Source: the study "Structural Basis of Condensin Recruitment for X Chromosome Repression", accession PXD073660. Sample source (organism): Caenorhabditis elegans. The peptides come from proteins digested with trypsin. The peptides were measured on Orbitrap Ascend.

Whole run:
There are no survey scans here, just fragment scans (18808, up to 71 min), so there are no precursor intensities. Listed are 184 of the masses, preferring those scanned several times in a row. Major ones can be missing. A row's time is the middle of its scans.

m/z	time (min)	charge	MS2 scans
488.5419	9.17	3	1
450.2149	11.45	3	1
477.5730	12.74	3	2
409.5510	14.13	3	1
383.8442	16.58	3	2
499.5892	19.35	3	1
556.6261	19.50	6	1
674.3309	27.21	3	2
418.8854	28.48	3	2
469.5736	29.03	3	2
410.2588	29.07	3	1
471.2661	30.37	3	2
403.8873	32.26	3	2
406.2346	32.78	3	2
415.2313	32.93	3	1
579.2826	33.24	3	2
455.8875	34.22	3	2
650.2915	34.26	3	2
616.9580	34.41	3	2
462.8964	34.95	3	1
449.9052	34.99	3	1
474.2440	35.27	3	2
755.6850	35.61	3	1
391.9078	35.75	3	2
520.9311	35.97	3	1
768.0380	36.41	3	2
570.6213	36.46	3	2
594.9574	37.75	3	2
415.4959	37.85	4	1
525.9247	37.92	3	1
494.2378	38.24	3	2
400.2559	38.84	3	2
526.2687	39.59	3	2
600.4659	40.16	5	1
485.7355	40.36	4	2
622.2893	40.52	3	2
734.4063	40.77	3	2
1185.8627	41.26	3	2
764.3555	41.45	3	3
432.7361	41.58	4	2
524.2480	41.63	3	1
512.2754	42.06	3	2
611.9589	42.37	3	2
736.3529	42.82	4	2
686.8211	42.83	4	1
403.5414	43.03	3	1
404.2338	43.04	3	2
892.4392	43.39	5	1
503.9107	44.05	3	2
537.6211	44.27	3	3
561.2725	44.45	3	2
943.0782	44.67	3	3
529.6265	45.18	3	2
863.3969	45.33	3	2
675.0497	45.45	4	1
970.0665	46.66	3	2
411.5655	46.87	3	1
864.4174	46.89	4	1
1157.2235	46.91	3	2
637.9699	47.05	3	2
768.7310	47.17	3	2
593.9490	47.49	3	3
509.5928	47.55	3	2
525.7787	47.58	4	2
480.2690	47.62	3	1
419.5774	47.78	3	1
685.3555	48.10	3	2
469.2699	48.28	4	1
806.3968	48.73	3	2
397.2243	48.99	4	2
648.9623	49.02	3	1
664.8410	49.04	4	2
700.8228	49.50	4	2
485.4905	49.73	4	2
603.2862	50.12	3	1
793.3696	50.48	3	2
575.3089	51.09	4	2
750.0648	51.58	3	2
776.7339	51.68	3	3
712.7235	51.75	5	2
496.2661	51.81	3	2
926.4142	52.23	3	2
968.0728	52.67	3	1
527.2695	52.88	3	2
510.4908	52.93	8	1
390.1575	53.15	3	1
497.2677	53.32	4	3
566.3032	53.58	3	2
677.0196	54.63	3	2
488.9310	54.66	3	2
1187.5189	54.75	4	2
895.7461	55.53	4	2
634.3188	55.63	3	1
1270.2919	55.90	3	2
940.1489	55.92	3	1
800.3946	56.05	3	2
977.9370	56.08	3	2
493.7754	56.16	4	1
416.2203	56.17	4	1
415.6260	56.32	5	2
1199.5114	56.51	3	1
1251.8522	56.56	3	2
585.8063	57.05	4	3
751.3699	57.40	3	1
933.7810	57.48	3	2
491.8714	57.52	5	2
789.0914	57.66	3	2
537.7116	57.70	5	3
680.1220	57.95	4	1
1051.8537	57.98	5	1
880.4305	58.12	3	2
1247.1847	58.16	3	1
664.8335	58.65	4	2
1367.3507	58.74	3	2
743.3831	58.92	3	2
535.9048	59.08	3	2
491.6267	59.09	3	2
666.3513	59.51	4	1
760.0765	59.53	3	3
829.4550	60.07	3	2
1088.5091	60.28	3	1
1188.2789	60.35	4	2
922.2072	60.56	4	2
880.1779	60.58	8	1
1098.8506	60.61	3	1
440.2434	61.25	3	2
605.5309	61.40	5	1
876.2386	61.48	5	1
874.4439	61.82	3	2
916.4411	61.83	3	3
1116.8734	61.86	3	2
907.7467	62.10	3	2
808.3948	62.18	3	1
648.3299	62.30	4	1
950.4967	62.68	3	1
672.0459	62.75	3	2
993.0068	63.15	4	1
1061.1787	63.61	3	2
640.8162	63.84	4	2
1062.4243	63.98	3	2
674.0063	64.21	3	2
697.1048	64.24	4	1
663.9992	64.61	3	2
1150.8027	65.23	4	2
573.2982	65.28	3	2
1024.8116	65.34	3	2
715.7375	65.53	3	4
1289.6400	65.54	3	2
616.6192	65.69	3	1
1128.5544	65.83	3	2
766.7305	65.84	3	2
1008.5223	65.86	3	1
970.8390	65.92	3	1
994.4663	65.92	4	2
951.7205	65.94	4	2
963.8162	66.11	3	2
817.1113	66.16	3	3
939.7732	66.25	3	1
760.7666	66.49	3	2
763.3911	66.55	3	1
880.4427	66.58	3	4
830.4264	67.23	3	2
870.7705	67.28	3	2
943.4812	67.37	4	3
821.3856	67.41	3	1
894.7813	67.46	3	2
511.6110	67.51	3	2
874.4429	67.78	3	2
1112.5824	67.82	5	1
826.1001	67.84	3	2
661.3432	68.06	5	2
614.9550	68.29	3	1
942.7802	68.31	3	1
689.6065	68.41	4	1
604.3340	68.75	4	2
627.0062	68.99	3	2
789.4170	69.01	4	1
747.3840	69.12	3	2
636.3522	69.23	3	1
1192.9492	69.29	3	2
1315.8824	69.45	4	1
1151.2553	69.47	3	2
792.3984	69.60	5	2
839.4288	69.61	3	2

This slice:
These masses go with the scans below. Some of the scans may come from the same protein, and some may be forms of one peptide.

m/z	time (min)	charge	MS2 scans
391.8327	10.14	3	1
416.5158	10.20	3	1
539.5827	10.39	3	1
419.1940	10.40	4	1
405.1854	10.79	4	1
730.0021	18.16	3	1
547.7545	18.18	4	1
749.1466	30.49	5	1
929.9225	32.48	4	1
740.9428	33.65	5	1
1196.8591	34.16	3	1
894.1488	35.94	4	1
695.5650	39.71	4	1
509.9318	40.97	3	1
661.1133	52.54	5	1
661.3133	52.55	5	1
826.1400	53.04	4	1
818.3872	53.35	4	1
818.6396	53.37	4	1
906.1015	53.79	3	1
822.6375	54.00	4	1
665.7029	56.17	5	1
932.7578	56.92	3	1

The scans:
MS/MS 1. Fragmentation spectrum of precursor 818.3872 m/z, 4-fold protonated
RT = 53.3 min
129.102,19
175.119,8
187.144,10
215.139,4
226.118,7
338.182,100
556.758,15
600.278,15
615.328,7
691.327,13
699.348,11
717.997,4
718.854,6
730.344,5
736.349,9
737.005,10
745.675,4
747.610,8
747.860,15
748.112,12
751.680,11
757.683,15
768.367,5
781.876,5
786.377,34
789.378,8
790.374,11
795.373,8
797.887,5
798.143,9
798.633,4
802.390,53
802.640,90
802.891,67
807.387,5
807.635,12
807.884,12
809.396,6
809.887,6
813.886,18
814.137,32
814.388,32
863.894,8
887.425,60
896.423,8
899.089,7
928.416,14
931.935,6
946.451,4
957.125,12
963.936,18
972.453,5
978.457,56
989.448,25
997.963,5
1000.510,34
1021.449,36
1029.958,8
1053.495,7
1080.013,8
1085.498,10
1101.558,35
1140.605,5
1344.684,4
Assignment: (+26)-AADDRNETGRPATPTM(ox)EADKTLTSVFDYR
Probability: 0.30
Source protein: Condensin complex subunit dpy-26 (dpy-26, G5EGE9), if the peptide is right
Annotated peaks:
338.182 y2
802.640 precursor-CH4SO(4+) M+1
802.891 precursor-CH4SO(4+) M+2
887.425 y7
978.457 b27(3+)
802.390 precursor-CH4SO(4+)
1021.449 b19(2+)
1101.558 y9
786.377 y6
1000.510 y8
814.137 precursor-NH3(4+)
814.388 precursor-NH3(4+) M+1
813.886 precursor-H2O(4+)
963.936 b18(2+)
600.278 y4
757.683 b21(3+)
747.860 y26(4+) M+1
556.758 b10(2+)
928.416 b17(2+)
691.327 b13(2+)
748.112 y26(4+) M+2
790.374 b15(2+)
699.348 y5
1085.498 b20(2+)
187.144 int(TL-CO)
795.373 b22(3+)
747.610 y26(4+)
175.119 y1
863.894 b16(2+)
1080.013 y19(2+)
615.328 y10(2+)
768.367 y6-H2O
215.139 int(TL)
1344.684 y11

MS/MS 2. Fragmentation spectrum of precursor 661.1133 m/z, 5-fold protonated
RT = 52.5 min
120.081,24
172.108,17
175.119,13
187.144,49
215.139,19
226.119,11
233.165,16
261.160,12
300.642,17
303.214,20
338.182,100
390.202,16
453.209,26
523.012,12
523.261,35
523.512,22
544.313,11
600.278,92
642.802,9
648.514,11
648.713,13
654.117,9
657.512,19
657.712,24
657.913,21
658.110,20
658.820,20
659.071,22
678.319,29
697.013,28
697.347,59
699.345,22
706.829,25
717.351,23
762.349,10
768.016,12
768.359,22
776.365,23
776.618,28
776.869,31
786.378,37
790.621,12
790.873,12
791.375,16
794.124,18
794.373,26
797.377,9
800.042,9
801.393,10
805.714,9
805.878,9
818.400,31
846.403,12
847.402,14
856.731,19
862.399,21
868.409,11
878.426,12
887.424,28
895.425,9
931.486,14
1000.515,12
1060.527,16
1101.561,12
Assignment: unknown

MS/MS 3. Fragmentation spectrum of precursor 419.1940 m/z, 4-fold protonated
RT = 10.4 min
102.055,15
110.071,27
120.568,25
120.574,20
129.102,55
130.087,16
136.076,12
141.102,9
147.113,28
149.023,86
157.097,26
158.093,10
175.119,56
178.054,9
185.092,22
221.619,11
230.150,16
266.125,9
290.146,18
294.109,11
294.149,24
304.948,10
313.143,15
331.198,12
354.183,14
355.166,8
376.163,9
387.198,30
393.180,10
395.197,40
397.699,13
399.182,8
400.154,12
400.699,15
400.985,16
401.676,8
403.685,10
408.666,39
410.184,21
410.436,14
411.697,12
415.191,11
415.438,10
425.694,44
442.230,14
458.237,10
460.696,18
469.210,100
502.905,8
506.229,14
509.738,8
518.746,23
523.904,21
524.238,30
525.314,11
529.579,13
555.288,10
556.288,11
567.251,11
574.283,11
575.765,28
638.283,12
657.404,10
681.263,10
Assignment: SPNK(cam)SNHDVNETM(ox)K
Probability: 0.30
Next best: SPNKSNH(cam)DVNETM(ox)K - 0.30; (cam)-SPNKSNHDVNETM(ox)K - 0.10
Source protein: Condensin complex subunit dpy-26 (dpy-26, G5EGE9), if the peptide is right
Annotated peaks, taking the likeliest candidate:
469.210 b8(2+)
129.102 y1-H2O
395.197 y3
387.198 int(NK(cam)S)
524.238 y4
575.765 b10(2+)
147.113 y1
110.071 immonium H
157.097 a2
294.149 y2
518.746 b9(2+)
185.092 b2
460.696 b8-NH3(2+)
130.087 y1-NH3
230.150 y2-CH4SO
102.055 immonium E
313.143 b8(3+)
506.229 y4-H2O
529.579 y13(3+)
638.283 y5
331.198 y3-CH4SO
411.697 b7(2+)
574.283 y5-CH4SO
567.251 b10-NH3(2+)
509.738 b9-H2O(2+)

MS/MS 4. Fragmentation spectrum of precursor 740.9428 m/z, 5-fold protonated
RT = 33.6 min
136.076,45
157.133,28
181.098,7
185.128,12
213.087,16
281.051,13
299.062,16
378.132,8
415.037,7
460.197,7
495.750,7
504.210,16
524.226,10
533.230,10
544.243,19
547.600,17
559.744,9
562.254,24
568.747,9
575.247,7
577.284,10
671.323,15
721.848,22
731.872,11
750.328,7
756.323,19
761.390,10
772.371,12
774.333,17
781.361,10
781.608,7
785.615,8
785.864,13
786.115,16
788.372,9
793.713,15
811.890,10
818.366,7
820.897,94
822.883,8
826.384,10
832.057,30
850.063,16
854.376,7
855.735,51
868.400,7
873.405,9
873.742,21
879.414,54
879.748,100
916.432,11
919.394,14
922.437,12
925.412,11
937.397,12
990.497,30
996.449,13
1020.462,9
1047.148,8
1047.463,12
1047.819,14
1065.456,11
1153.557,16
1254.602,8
Assignment: ALTEM(ox)PDYQAADERPNNQPTTSTYGTANTENRK
Probability: 0.99
Source protein: Condensin complex subunit dpy-26 (dpy-26, G5EGE9)
Annotated peaks:
879.748 y24(3+) M+1
820.897 y15(2+)
879.414 y24(3+)
855.735 y23(3+)
136.076 immonium Y
832.057 y22(3+)
990.497 y9
157.133 a2
562.254 b5
721.848 y13(2+)
544.243 b5-H2O
756.323 b7-H2O
774.333 b7
547.600 y15(3+)
213.087 int(PD)
504.210 int(PDYQ)
1153.557 y10
793.713 y21(3+)
671.323 y12(2+)
919.394 b8-H2O
185.128 b2
772.371 y14(2+)
937.397 b8
1065.456 b9
577.284 y10(2+)
761.390 y6
811.890 y15-H2O(2+)
873.405 b8-CH4SO
1254.602 y11
1047.148 y28(3+)
378.132 int(TEM(ox))
495.750 y9(2+)
575.247 int(PDYQA)

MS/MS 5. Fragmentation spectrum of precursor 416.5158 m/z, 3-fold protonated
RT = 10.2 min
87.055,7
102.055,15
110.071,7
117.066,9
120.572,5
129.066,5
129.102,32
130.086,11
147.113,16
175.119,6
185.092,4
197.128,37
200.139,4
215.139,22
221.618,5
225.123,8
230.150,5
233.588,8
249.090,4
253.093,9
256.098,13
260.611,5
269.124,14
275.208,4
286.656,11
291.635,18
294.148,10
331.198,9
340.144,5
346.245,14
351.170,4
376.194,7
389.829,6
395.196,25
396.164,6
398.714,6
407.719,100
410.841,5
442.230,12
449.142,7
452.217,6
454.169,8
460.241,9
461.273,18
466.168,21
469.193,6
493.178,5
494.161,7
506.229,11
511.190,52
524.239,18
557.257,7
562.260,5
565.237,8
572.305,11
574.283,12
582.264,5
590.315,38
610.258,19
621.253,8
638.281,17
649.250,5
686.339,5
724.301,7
Assignment: (cam)-SNHDVNETM(ox)K
Probability: 0.55
Next best: SNH(cam)DVNETM(ox)K - 0.15
Source protein: Condensin complex subunit dpy-26 (dpy-26, G5EGE9), if the peptide is right
Annotated peaks, taking the likeliest candidate:
511.190 b4
129.102 y1-H2O
395.196 y3
610.258 b5
524.239 y4
638.281 y5
147.113 y1
102.055 immonium E
256.098 b4(2+)
574.283 y5-CH4SO
506.229 y4-H2O
130.086 y1-NH3
294.148 y2
117.066 a1
331.198 y3-CH4SO
460.241 y4-CH4SO
621.253 y5-NH3
110.071 immonium H
87.055 immonium N
724.301 b6
494.161 b4-NH3
396.164 b3
230.150 y2-CH4SO
582.264 a5
410.841 precursor-NH3(3+)
493.178 b4-H2O

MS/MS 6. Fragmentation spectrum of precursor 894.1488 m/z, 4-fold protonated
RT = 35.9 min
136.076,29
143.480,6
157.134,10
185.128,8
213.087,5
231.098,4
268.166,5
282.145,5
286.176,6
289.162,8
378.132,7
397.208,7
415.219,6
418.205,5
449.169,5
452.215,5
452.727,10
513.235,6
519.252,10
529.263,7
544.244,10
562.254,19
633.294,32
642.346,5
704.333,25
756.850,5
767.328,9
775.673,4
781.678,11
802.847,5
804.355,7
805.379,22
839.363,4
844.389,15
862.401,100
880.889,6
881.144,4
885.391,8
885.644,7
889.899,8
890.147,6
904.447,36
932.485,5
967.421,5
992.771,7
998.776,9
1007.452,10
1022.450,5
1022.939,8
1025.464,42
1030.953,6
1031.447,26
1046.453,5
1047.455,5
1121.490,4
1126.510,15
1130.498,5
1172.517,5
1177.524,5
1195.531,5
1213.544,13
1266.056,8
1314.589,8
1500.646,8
Assignment: ALTEM(ox)PDYQAADERPN(deam)NQPTTSTYGTANTENR
Probability: 0.40
Next best: ALTEM(ox)PDYQAADERPNN(deam)QPTTSTYGTANTENR - 0.35; ALTEM(ox)PDYQ(deam)AADERPNNQPTTSTYGTANTENR - 0.10; ALTEM(ox)PDYQAADERPNNQ(deam)PTTSTYGTANTENR - 0.05
Source protein: Condensin complex subunit dpy-26 (dpy-26, G5EGE9)
Annotated peaks, taking the likeliest candidate:
862.401 y8
1025.464 y9
633.294 y5
136.076 immonium Y
1031.447 b18(2+)
704.333 y6
805.379 y7
562.254 b5
1126.510 y10
844.389 y8-H2O
1213.544 y11
157.134 a2
544.244 b5-H2O
519.252 y4
1007.452 y9-H2O
1266.056 b23-H2O(2+)
289.162 y2
185.128 b2
1022.939 b18-NH3(2+)
1314.589 y12
397.208 b4-H2O
378.132 int(TEM(ox))
804.355 b14(2+)
286.176 b3
415.219 b4
513.235 y9(2+)
268.166 b3-H2O
1195.531 y11-H2O
1047.455 b9-H2O
213.087 int(PD)
967.421 b17(2+)
756.850 y14(2+)
1130.498 b20(2+)
418.205 y3
231.098 int(TE)
1121.490 b20-H2O(2+)

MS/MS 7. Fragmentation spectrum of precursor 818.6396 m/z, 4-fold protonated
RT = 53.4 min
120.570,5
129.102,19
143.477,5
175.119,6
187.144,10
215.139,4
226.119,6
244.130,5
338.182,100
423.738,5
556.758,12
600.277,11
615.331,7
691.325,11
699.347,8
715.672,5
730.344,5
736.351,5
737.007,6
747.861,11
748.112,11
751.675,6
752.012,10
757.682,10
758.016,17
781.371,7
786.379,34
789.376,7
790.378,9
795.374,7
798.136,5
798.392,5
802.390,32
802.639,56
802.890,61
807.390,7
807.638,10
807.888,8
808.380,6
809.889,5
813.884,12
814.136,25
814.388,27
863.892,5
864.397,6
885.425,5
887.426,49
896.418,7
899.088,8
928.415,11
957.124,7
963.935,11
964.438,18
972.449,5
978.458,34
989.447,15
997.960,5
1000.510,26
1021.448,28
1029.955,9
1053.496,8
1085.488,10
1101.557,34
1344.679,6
Assignment: no confident match

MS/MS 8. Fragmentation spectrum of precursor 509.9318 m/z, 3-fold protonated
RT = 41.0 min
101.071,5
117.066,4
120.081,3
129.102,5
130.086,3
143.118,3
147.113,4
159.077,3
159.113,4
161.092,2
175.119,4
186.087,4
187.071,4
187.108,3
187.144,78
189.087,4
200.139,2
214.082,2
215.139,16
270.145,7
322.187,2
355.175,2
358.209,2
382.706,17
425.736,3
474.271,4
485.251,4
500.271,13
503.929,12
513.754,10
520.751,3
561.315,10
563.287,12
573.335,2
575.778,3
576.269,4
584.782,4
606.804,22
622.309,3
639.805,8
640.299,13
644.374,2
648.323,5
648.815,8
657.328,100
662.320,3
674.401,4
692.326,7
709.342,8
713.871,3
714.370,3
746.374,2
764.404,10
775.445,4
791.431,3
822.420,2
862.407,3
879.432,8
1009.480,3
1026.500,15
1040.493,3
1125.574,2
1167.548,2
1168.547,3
Assignment: TLTSVFDYRSPNK
Probability: 0.99
Source protein: Condensin complex subunit dpy-26 (dpy-26, G5EGE9)
Annotated peaks:
657.328 y11(2+)
187.144 a2
606.804 y10(2+)
382.706 y6(2+)
215.139 b2
1026.500 y8
503.929 precursor-H2O(3+)
563.287 y9(2+)
513.754 y8(2+)
764.404 y6
879.432 y7
648.815 y11-NH3(2+)
648.323 y11-H2O(2+)
129.102 y1-H2O
147.113 y1
189.087 int(TS)
159.113 int(SV-CO)
187.108 int(SV)
714.370 y12(2+) M+1
1009.480 y8-NH3
120.081 immonium F
713.871 y12(2+)
130.086 y1-NH3
862.407 y7-NH3
1125.574 y9
161.092 int(TS-CO)
746.374 b7-H2O
358.209 y3

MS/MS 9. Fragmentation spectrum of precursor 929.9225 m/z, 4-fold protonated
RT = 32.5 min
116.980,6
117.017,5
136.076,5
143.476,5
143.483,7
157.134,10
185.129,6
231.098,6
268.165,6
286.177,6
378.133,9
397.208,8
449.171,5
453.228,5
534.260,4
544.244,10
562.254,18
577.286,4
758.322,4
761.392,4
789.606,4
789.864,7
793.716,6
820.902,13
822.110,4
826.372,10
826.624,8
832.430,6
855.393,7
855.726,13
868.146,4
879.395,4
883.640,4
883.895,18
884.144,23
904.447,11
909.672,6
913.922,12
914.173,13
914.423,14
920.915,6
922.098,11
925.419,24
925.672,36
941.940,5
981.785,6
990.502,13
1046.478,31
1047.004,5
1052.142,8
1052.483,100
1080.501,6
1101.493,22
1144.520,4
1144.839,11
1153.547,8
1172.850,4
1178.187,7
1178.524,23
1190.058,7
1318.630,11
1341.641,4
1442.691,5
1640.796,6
Relative to scan 4, this peptide measures about 15.98 Da heavier. Shared peaks include that scan's b5, y6, y9, y10, y10(2+), y15(2+), y21(3+) and y23(3+). Shifted by that mass, divided by the ion's charge: scan 4's y28(3+) to 1052.483.
Assignment: ALTEM(ox)P(ox)DYQAADERPNNQPTTSTYGTANTENRK
Probability: 0.65
Source protein: Condensin complex subunit dpy-26 (dpy-26, G5EGE9), if the peptide is right
Annotated peaks:
1052.483 y28(3+)
925.672 precursor-NH3(4+)
925.419 precursor-H2O(4+)
1178.524 y31(3+) M+1
884.144 y31(4+) M+1
1101.493 y29(3+)
883.895 y31(4+)
562.254 b5
914.423 precursor-CH4SO(4+) M+2
914.173 precursor-CH4SO(4+) M+1
990.502 y9
820.902 y15(2+)
855.726 y23(3+)
913.922 precursor-CH4SO(4+)
922.098 y25(3+)
1318.630 y24(2+)
544.244 b5-H2O
157.134 a2
378.133 int(TEM(ox))
1153.547 y10
397.208 b4-H2O
1178.187 y31(3+)
1190.058 y21(2+)
286.177 b3
231.098 int(TE)
1640.796 y15
268.165 b3-H2O
832.430 y7
793.716 y21(3+)
185.129 b2
1442.691 y13
136.076 immonium Y
941.940 y17(2+)
534.260 a5
761.392 y6
1341.641 y12
1144.520 y30(3+)
577.286 y10(2+)

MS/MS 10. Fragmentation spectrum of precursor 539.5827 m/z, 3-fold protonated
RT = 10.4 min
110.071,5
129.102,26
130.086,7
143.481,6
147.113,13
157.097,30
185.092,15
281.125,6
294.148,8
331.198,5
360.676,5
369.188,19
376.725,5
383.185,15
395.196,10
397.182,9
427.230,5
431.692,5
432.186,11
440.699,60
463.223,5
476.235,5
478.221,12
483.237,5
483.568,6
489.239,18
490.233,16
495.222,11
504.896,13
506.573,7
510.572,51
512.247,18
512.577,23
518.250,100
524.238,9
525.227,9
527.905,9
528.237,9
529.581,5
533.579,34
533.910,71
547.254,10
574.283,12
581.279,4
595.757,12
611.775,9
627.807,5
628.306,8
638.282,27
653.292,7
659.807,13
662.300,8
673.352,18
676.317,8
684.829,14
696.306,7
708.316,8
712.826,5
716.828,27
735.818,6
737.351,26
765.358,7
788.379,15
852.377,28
Assignment: SPNKSNHDVNETM(ox)K
Probability: 0.99
Source protein: Condensin complex subunit dpy-26 (dpy-26, G5EGE9)
Annotated peaks:
518.250 precursor-CH4SO(3+)
533.910 precursor-NH3(3+)
440.699 b8(2+)
510.572 y13(3+)
533.579 precursor-H2O(3+)
157.097 a2
852.377 y7
638.282 y5
716.828 y12(2+)
737.351 y6
129.102 y1-H2O
673.352 y6-CH4SO
490.233 b9(2+)
383.185 b7(2+)
185.092 b2
788.379 y7-CH4SO
684.829 y12-CH4SO(2+)
659.807 y11(2+)
147.113 y1
595.757 y10(2+)
574.283 y5-CH4SO
478.221 y12(3+)
432.186 b8-NH3(2+)
495.222 y8(2+)
395.196 y3
547.254 b10(2+)
611.775 b11(2+)
524.238 y4
628.306 b6
708.316 y12-NH3(2+)
294.148 y2
662.300 b12(2+)
130.086 y1-NH3
765.358 b7
653.292 b12-H2O(2+)
735.818 b13(2+)
281.125 b3-H2O
110.071 immonium H
463.223 y8-CH4SO(2+)
431.692 b8-H2O(2+)
627.807 y11-CH4SO(2+)
427.230 b4
331.198 y3-CH4SO

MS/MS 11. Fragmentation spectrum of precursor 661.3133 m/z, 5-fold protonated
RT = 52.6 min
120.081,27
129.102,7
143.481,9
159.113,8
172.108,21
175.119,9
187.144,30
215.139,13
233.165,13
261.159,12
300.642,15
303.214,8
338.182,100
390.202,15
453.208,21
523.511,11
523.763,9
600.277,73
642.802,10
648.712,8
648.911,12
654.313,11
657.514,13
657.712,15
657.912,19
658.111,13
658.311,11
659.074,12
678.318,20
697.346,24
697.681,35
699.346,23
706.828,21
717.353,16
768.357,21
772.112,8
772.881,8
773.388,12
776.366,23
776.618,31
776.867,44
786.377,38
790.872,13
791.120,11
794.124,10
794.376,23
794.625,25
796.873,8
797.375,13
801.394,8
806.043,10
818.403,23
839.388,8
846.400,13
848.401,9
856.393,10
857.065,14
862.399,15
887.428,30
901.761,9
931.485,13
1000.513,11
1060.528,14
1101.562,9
Assignment: unassigned

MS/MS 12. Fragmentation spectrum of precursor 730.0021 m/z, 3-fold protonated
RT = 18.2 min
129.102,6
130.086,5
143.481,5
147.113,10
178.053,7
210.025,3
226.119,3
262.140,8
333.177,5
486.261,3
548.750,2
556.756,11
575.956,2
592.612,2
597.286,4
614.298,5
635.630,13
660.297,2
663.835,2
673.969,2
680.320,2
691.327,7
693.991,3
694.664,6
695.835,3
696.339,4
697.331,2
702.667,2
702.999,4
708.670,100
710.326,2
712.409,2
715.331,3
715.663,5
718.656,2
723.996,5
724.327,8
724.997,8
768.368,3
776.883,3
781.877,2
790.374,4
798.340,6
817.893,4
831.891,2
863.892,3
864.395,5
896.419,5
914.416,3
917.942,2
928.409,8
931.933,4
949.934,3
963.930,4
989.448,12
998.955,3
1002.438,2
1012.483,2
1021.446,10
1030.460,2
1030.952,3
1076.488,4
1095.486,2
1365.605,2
Assignment: (+26)-AADDRNETGRPATPTM(ox)EADK
Probability: 0.25
Source protein: Condensin complex subunit dpy-26 (dpy-26, G5EGE9), if the peptide is right
Annotated peaks:
708.670 precursor-CH4SO(3+)
635.630 y17(3+)
556.756 b10(2+)
147.113 y1
1021.446 b19(2+)
724.327 precursor-NH3(3+)
262.140 y2
928.409 b17(2+)
691.327 b13(2+)
129.102 y1-H2O
798.340 b7
130.086 y1-NH3
723.996 precursor-H2O(3+)
864.395 b16(2+) M+1
333.177 y3
1076.488 y10
963.930 b18(2+)
696.339 y13(2+) M+1
790.374 b15(2+)
695.835 y13(2+)
863.892 b16(2+)
1095.486 b10-NH3
663.835 y13-CH4SO(2+)
673.969 y18(3+)

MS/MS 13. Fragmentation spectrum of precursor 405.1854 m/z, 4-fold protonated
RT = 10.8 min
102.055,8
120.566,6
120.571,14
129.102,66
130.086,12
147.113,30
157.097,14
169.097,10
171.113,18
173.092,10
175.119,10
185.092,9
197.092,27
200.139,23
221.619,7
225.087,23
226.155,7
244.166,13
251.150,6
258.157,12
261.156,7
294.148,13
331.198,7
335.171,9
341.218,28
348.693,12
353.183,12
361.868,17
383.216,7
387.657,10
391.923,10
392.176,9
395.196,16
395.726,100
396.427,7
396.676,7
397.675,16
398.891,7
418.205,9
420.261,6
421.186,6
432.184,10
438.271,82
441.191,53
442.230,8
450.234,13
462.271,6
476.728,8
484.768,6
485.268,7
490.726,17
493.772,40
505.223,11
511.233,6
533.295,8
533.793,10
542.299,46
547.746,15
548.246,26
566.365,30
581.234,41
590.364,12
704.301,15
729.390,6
Assignment: SPNKSN(deam)HDVNETM(ox)K
Probability: 0.50
Next best: SPN(deam)KSNHDVNETM(ox)K - 0.45
Source protein: Condensin complex subunit dpy-26 (dpy-26, G5EGE9)
Annotated peaks, taking the likeliest candidate:
129.102 y1-H2O
441.191 b8(2+)
147.113 y1
490.726 b9(2+)
395.196 y3
547.746 b10(2+)
157.097 a2
294.148 y2
130.086 y1-NH3
432.184 b8-H2O(2+)
185.092 b2
102.055 immonium E
331.198 y3-CH4SO

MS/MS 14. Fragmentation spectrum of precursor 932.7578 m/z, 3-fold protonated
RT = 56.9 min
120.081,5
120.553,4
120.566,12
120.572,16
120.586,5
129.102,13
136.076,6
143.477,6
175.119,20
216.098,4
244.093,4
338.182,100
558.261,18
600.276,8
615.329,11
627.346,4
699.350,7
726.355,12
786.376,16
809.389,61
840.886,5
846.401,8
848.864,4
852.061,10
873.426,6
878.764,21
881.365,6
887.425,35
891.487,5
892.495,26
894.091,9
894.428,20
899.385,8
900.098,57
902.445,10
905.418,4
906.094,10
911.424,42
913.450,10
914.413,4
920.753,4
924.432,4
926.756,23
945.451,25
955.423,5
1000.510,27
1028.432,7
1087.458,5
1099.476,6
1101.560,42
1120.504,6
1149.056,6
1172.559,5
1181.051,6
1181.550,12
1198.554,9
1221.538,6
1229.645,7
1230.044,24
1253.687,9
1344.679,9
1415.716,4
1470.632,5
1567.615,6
Assignment: NETGRPAT(ph)PTM(ox)EADKTLTSVFDYR
Probability: 0.99
Source protein: Condensin complex subunit dpy-26 (dpy-26, G5EGE9)
Annotated peaks:
338.182 y2
809.389 b8-H3PO4
900.098 precursor-H3PO4(3+)
1101.560 y9
911.424 precursor-CH4SO(3+)
887.425 y7
1000.510 y8
945.451 y16(2+)
1230.044 b22(2+)
926.756 precursor-H2O(3+)
175.119 y1
558.261 b5
786.376 y6
726.355 b7
1181.550 b22-H3PO4(2+) M+1
615.329 y10(2+)
913.450 y16-CH4SO(2+)
1344.679 y11
846.401 y14(2+)
600.276 y4
1229.645 y10
699.350 y5
1567.615 b14
1149.056 y20-H3PO4(2+)
1181.051 b22-H3PO4(2+)
1221.538 b22-NH3(2+)
136.076 immonium Y
1087.458 b10-H2O
955.423 b17(2+)
120.081 immonium F
216.098 a2
244.093 b2
1415.716 y12

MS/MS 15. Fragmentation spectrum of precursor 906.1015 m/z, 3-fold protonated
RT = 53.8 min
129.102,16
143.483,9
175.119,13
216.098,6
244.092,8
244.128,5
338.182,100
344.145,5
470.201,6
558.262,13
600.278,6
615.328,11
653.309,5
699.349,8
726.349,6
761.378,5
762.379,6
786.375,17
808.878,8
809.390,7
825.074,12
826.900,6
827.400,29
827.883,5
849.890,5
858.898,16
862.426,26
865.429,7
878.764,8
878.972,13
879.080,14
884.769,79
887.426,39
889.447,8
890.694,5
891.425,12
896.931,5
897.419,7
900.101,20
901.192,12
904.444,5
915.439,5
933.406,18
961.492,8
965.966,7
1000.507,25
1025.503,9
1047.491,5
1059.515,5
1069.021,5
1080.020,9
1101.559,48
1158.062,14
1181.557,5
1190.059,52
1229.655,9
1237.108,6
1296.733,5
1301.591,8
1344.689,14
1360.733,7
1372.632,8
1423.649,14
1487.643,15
Against scan 14, this peptide measures about 79.97 Da lighter. Shared peaks include scan 14's y5, y6, y7, y8, y9, y10, y10(2+) and y11. Moved by the same mass, divided by the ion's charge: scan 14's b14 to 1487.643, b17(2+) to 915.439, b22(2+) to 1190.059.
Assignment: NETGRPATPTM(ox)EADKTLTSVFDYR
Probability: 0.99
Source protein: Condensin complex subunit dpy-26 (dpy-26, G5EGE9)
Annotated peaks:
338.182 y2
884.769 precursor-CH4SO(3+)
1190.059 b22(2+)
1101.559 y9
887.426 y7
827.400 b8
1000.507 y8
900.101 precursor-H2O(3+)
786.375 y6
858.898 b16(2+)
1487.643 b14
1158.062 y20(2+)
1344.689 y11
1423.649 b14-CH4SO
175.119 y1
558.262 b5
825.074 y22(3+)
615.328 y10(2+)
1229.655 y10
1025.503 b10
1080.020 y19(2+)
1301.591 b12
1372.632 b13
244.092 b2
699.349 y5
809.390 b8-H2O
965.966 b18(2+)
726.349 b7
600.278 y4
1237.108 y22(2+)
216.098 a2
915.439 b17(2+)
896.931 y15(2+)
244.128 int(DK)
849.890 b16-H2O(2+)
1181.557 b22-NH3(2+)

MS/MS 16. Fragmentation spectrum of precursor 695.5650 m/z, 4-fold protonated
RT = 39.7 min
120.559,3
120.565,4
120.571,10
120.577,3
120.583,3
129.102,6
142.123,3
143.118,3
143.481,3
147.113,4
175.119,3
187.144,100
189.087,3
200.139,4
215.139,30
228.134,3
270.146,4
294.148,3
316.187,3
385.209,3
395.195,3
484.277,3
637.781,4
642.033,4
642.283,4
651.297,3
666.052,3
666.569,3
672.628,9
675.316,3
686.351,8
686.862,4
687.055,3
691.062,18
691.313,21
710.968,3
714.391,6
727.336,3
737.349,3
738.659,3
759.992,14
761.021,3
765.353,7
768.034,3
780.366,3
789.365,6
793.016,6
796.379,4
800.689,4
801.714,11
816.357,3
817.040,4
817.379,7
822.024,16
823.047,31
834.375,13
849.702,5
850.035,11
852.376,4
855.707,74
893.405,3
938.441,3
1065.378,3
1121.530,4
Relative to scan 10, the neutral mass is about 1162.50 Da heavier. Recurring here: that scan's y1, y2, y3, y6 and y7.
Assignment: TLTSVFDYRS(ph)PNKSNHDVNETM(ox)K
Probability: 0.60
Next best: TLTS(ph)VFDYRSPNKSNHDVNETM(ox)K - 0.20; TLTSVFDY(ph)RSPNKSNHDVNETM(ox)K - 0.10
Source protein: Condensin complex subunit dpy-26 (dpy-26, G5EGE9)
Annotated peaks, taking the likeliest candidate:
187.144 a2
855.707 y21(3+)
215.139 b2
691.313 precursor-NH3(4+)
691.062 precursor-H2O(4+)
822.024 y20(3+)
759.992 y18(3+)
672.628 y16(3+)
765.353 y13(2+)
793.016 y19(3+)
129.102 y1-H2O
852.376 y7
642.283 y21(4+) M+1
147.113 y1
642.033 y21(4+)
651.297 y11-NH3(2+)
710.968 y17(3+)
484.277 b5-H2O
737.349 y6
316.187 b3
189.087 int(TS)
385.209 b4-H2O
893.405 y22(3+)
395.195 y3
294.148 y2

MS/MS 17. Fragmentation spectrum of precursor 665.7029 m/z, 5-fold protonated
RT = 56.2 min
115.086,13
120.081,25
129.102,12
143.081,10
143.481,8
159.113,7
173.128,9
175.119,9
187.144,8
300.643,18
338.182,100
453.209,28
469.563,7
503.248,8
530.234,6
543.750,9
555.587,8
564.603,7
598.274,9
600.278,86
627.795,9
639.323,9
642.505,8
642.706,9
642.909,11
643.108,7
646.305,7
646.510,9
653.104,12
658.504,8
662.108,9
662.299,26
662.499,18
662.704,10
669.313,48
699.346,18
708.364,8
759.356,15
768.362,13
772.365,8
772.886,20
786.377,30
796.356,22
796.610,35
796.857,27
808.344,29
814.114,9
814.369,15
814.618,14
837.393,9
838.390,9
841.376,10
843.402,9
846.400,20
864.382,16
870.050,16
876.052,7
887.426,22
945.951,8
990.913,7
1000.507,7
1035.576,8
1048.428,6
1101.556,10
Compared with scan 14, the neutral mass is about 528.23 Da heavier. Shared peaks include scan 14's y2, y4, y5, y6, y7, y8, y9 and y14(2+).
Assignment: AADDRNETGRPAT(ph)PTM(ox)EADKTLTSVFDYR
Probability: 0.95
Source protein: Condensin complex subunit dpy-26 (dpy-26, G5EGE9)
Annotated peaks:
338.182 y2
600.278 y4
669.313 b13-H3PO4(2+)
786.377 y6
808.344 b15-H2O(2+)
453.209 y3
662.299 precursor-NH3(5+)
120.081 immonium F
887.426 y7
772.886 y13(2+)
846.400 y14(2+)
699.346 y5
662.499 precursor-NH3(5+) M+1
300.643 y4(2+)
768.362 y6-H2O
115.086 a2
1101.556 y9
143.081 b2
662.704 precursor-NH3(5+) M+2
543.750 b10(2+)
175.119 y1
837.393 y14-H2O(2+)
627.795 b12(2+)
708.364 y12(2+)
564.603 y14(3+)
876.052 b24(3+)
1000.507 y8
990.913 b18(2+)
1048.428 b19(2+)

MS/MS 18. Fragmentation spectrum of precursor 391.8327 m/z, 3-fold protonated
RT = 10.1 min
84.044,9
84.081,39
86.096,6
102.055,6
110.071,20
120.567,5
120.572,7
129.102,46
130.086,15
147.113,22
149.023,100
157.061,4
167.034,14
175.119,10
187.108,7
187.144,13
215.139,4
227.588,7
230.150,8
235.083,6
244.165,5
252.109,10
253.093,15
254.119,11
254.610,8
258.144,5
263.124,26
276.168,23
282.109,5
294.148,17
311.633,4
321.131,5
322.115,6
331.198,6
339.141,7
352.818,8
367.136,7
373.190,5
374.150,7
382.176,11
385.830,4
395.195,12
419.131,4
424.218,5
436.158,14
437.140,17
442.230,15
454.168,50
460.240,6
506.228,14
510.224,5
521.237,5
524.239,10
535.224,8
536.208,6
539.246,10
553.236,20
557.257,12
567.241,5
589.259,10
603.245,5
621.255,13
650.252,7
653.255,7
Against scan 10, the neutral mass is about 443.25 Da lighter. Recurring here: that scan's y1, y2, y3 and y4.
Assignment: SNHDVN(-nh3)ETM(ox)K
Probability: 0.90
Source protein: Condensin complex subunit dpy-26 (dpy-26, G5EGE9)
Annotated peaks:
454.168 b4
129.102 y1-H2O
84.081 immonium K-NH3
147.113 y1
110.071 immonium H
553.236 b5
294.148 y2
437.140 b4-NH3
130.086 y1-NH3
506.228 y4-H2O
436.158 b4-H2O
621.255 y5
557.257 y5-CH4SO
395.195 y3
524.239 y4
84.044 immonium E-H2O
230.150 y2-CH4SO
535.224 b5-H2O
339.141 b3
227.588 b4(2+)
650.252 b6
367.136 int(NHD)
102.055 immonium E
460.240 y4-CH4SO
322.115 b3-NH3
331.198 y3-CH4SO
536.208 b5-NH3
603.245 y5-H2O
321.131 b3-H2O
385.830 precursor-H2O(3+)

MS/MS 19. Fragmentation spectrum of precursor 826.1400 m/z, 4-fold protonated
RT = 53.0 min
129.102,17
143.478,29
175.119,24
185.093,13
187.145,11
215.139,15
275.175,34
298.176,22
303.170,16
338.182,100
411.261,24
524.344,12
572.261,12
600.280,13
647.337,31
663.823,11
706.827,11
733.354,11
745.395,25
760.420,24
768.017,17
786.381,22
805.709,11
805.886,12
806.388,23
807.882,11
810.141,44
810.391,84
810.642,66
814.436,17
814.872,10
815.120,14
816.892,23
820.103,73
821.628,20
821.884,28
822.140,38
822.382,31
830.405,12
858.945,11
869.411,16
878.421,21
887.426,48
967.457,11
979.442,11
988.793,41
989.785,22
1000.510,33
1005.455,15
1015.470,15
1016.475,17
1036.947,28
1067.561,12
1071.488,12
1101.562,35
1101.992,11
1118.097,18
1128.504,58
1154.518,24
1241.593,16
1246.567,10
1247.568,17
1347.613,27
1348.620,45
Assignment: unidentified

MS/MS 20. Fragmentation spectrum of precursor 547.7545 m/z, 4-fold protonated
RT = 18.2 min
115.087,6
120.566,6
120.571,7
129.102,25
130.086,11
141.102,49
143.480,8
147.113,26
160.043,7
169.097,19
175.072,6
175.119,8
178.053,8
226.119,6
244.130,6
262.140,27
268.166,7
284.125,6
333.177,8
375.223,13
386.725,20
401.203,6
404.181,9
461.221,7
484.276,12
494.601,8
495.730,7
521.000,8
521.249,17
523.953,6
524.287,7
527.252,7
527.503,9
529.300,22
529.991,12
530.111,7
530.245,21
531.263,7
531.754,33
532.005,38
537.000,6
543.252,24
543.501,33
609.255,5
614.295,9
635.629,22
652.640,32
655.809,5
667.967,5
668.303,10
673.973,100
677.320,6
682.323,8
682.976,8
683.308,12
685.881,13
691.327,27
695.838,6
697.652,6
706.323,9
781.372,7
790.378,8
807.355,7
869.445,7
Assignment: (+26)-AADDRNETGRPATPTM(ox)EADK
Probability: 0.35
Source protein: Condensin complex subunit dpy-26 (dpy-26, G5EGE9), if the peptide is right
Annotated peaks:
673.973 y18(3+)
141.102 a2
532.005 precursor-CH4SO(4+) M+1
531.754 precursor-CH4SO(4+)
543.501 precursor-NH3(4+)
691.327 b13(2+)
262.140 y2
147.113 y1
129.102 y1-H2O
543.252 precursor-H2O(4+)
635.629 y17(3+)
169.097 b2
130.086 y1-NH3
404.181 y7(2+)
333.177 y3
682.323 b13-H2O(2+)
790.378 b15(2+)
807.355 y7
781.372 b15-H2O(2+)
461.221 b13(3+)
527.252 b15(3+)
695.838 y13(2+)
697.652 y19(3+)
244.130 y2-H2O
284.125 b3
609.255 y5

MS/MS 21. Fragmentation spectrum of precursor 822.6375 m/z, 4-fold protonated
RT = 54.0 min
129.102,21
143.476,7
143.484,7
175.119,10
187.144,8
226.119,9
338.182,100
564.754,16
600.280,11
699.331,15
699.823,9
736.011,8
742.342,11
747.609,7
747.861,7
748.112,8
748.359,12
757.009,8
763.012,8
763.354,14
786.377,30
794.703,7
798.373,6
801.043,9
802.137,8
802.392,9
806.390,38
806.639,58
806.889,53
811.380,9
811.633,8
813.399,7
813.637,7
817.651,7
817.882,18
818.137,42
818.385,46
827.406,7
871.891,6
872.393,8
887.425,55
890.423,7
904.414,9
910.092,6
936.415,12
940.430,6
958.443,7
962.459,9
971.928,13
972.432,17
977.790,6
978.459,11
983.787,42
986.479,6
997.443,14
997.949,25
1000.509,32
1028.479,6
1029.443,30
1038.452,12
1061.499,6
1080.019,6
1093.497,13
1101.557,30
Assignment: unidentified

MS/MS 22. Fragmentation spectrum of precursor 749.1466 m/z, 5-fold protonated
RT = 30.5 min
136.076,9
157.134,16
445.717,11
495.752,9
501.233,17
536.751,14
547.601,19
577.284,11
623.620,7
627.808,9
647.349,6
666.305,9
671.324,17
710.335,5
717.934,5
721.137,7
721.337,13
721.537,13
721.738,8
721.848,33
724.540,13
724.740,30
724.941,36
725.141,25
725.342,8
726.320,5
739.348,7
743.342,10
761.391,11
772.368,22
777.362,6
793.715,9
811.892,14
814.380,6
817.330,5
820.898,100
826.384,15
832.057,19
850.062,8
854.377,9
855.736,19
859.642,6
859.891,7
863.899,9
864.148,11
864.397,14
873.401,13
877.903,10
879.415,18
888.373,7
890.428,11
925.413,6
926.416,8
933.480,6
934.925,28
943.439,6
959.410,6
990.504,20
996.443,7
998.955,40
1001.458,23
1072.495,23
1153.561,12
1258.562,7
Assignment: unidentified

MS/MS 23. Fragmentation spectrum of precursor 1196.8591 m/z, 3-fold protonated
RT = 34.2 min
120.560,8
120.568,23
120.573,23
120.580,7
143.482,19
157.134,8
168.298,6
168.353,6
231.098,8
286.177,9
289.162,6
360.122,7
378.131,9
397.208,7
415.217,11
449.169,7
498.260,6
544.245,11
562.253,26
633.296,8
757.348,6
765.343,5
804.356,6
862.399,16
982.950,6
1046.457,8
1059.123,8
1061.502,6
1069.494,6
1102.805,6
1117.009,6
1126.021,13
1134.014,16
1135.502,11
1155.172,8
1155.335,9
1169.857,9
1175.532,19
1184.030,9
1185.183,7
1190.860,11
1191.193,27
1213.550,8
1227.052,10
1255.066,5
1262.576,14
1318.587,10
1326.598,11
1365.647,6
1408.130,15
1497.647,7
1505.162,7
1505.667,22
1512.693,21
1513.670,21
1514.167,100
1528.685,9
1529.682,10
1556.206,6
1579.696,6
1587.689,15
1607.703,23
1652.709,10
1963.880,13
Assignment: ALTEM(ox)PDYQAADERP(ox)NNQPTTSTYGTANTENR
Probability: 0.25
Next best: ALTEM(ox)PDYQAADERPNNQP(ox)TTSTYGTANTENR - 0.10
Source protein: Condensin complex subunit dpy-26 (dpy-26, G5EGE9), if the peptide is right
Annotated peaks, taking the likeliest candidate:
1514.167 y27(2+)
1191.193 precursor-NH3(3+)
562.253 b5
1607.703 b14
1505.667 y27-NH3(2+)
1512.693 y14
1175.532 precursor-CH4SO(3+)
1134.014 y20(2+)
862.399 y8
1408.130 y25(2+)
1587.689 y28(2+)
1262.576 y23(2+)
1963.880 y18-H2O
1190.860 precursor-H2O(3+)
1326.598 y24(2+)
415.217 b4
544.245 b5-H2O
1227.052 y22(2+)
378.131 int(TEM(ox))
286.177 b3
231.098 int(TE)
157.134 a2
1213.550 y11
633.296 y5
1505.162 y27-H2O(2+)
397.208 b4-H2O
360.122 int(M(ox)PD)
289.162 y2
1069.494 y19(2+)
498.260 b5-CH4SO
804.356 b14(2+)
1579.696 a14

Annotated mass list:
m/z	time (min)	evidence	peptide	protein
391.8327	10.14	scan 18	SNHDVN(-nh3)ETM(ox)K	dpy-26
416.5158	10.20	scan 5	(cam)-SNHDVNETM(ox)K (uncertain)	dpy-26, if the peptide is right
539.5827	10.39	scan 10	SPNKSNHDVNETM(ox)K	dpy-26
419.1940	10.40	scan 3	SPNK(cam)SNHDVNETM(ox)K (only a guess)	dpy-26, if the peptide is right
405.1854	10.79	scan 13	SPNKSN(deam)HDVNETM(ox)K (site uncertain)	dpy-26
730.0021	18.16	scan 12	(+26)-AADDRNETGRPATPTM(ox)EADK (only a guess)	dpy-26, if the peptide is right
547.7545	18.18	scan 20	(+26)-AADDRNETGRPATPTM(ox)EADK (only a guess)	dpy-26, if the peptide is right
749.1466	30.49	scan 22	no label	-
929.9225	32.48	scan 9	ALTEM(ox)P(ox)DYQAADERPNNQPTTSTYGTANTENRK (uncertain)	dpy-26, if the peptide is right
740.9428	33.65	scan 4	ALTEM(ox)PDYQAADERPNNQPTTSTYGTANTENRK	dpy-26
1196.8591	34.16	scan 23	ALTEM(ox)PDYQAADERP(ox)NNQPTTSTYGTANTENR (only a guess)	dpy-26, if the peptide is right
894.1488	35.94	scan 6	ALTEM(ox)PDYQAADERPN(deam)NQPTTSTYGTANTENR (site uncertain)	dpy-26
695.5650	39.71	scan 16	TLTSVFDYRS(ph)PNKSNHDVNETM(ox)K (site uncertain)	dpy-26
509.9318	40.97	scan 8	TLTSVFDYRSPNK	dpy-26
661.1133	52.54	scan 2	no label	-
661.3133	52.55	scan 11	no label	-
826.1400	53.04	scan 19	no label	-
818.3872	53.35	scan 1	(+26)-AADDRNETGRPATPTM(ox)EADKTLTSVFDYR (only a guess)	dpy-26, if the peptide is right
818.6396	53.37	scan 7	no label	-
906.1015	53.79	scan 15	NETGRPATPTM(ox)EADKTLTSVFDYR	dpy-26
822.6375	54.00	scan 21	no label	-
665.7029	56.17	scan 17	AADDRNETGRPAT(ph)PTM(ox)EADKTLTSVFDYR	dpy-26
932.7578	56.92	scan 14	NETGRPAT(ph)PTM(ox)EADKTLTSVFDYR	dpy-26

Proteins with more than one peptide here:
- Scans 4, 6, 8, 10, 13, 14, 15, 16, 17 and 18: 8 peptides of Condensin complex subunit dpy-26 (dpy-26, G5EGE9). These scans cover residues 1048-1123 of its 1263 residues. Scans 1, 3, 5, 9, 12, 20 and 23 may belong here too.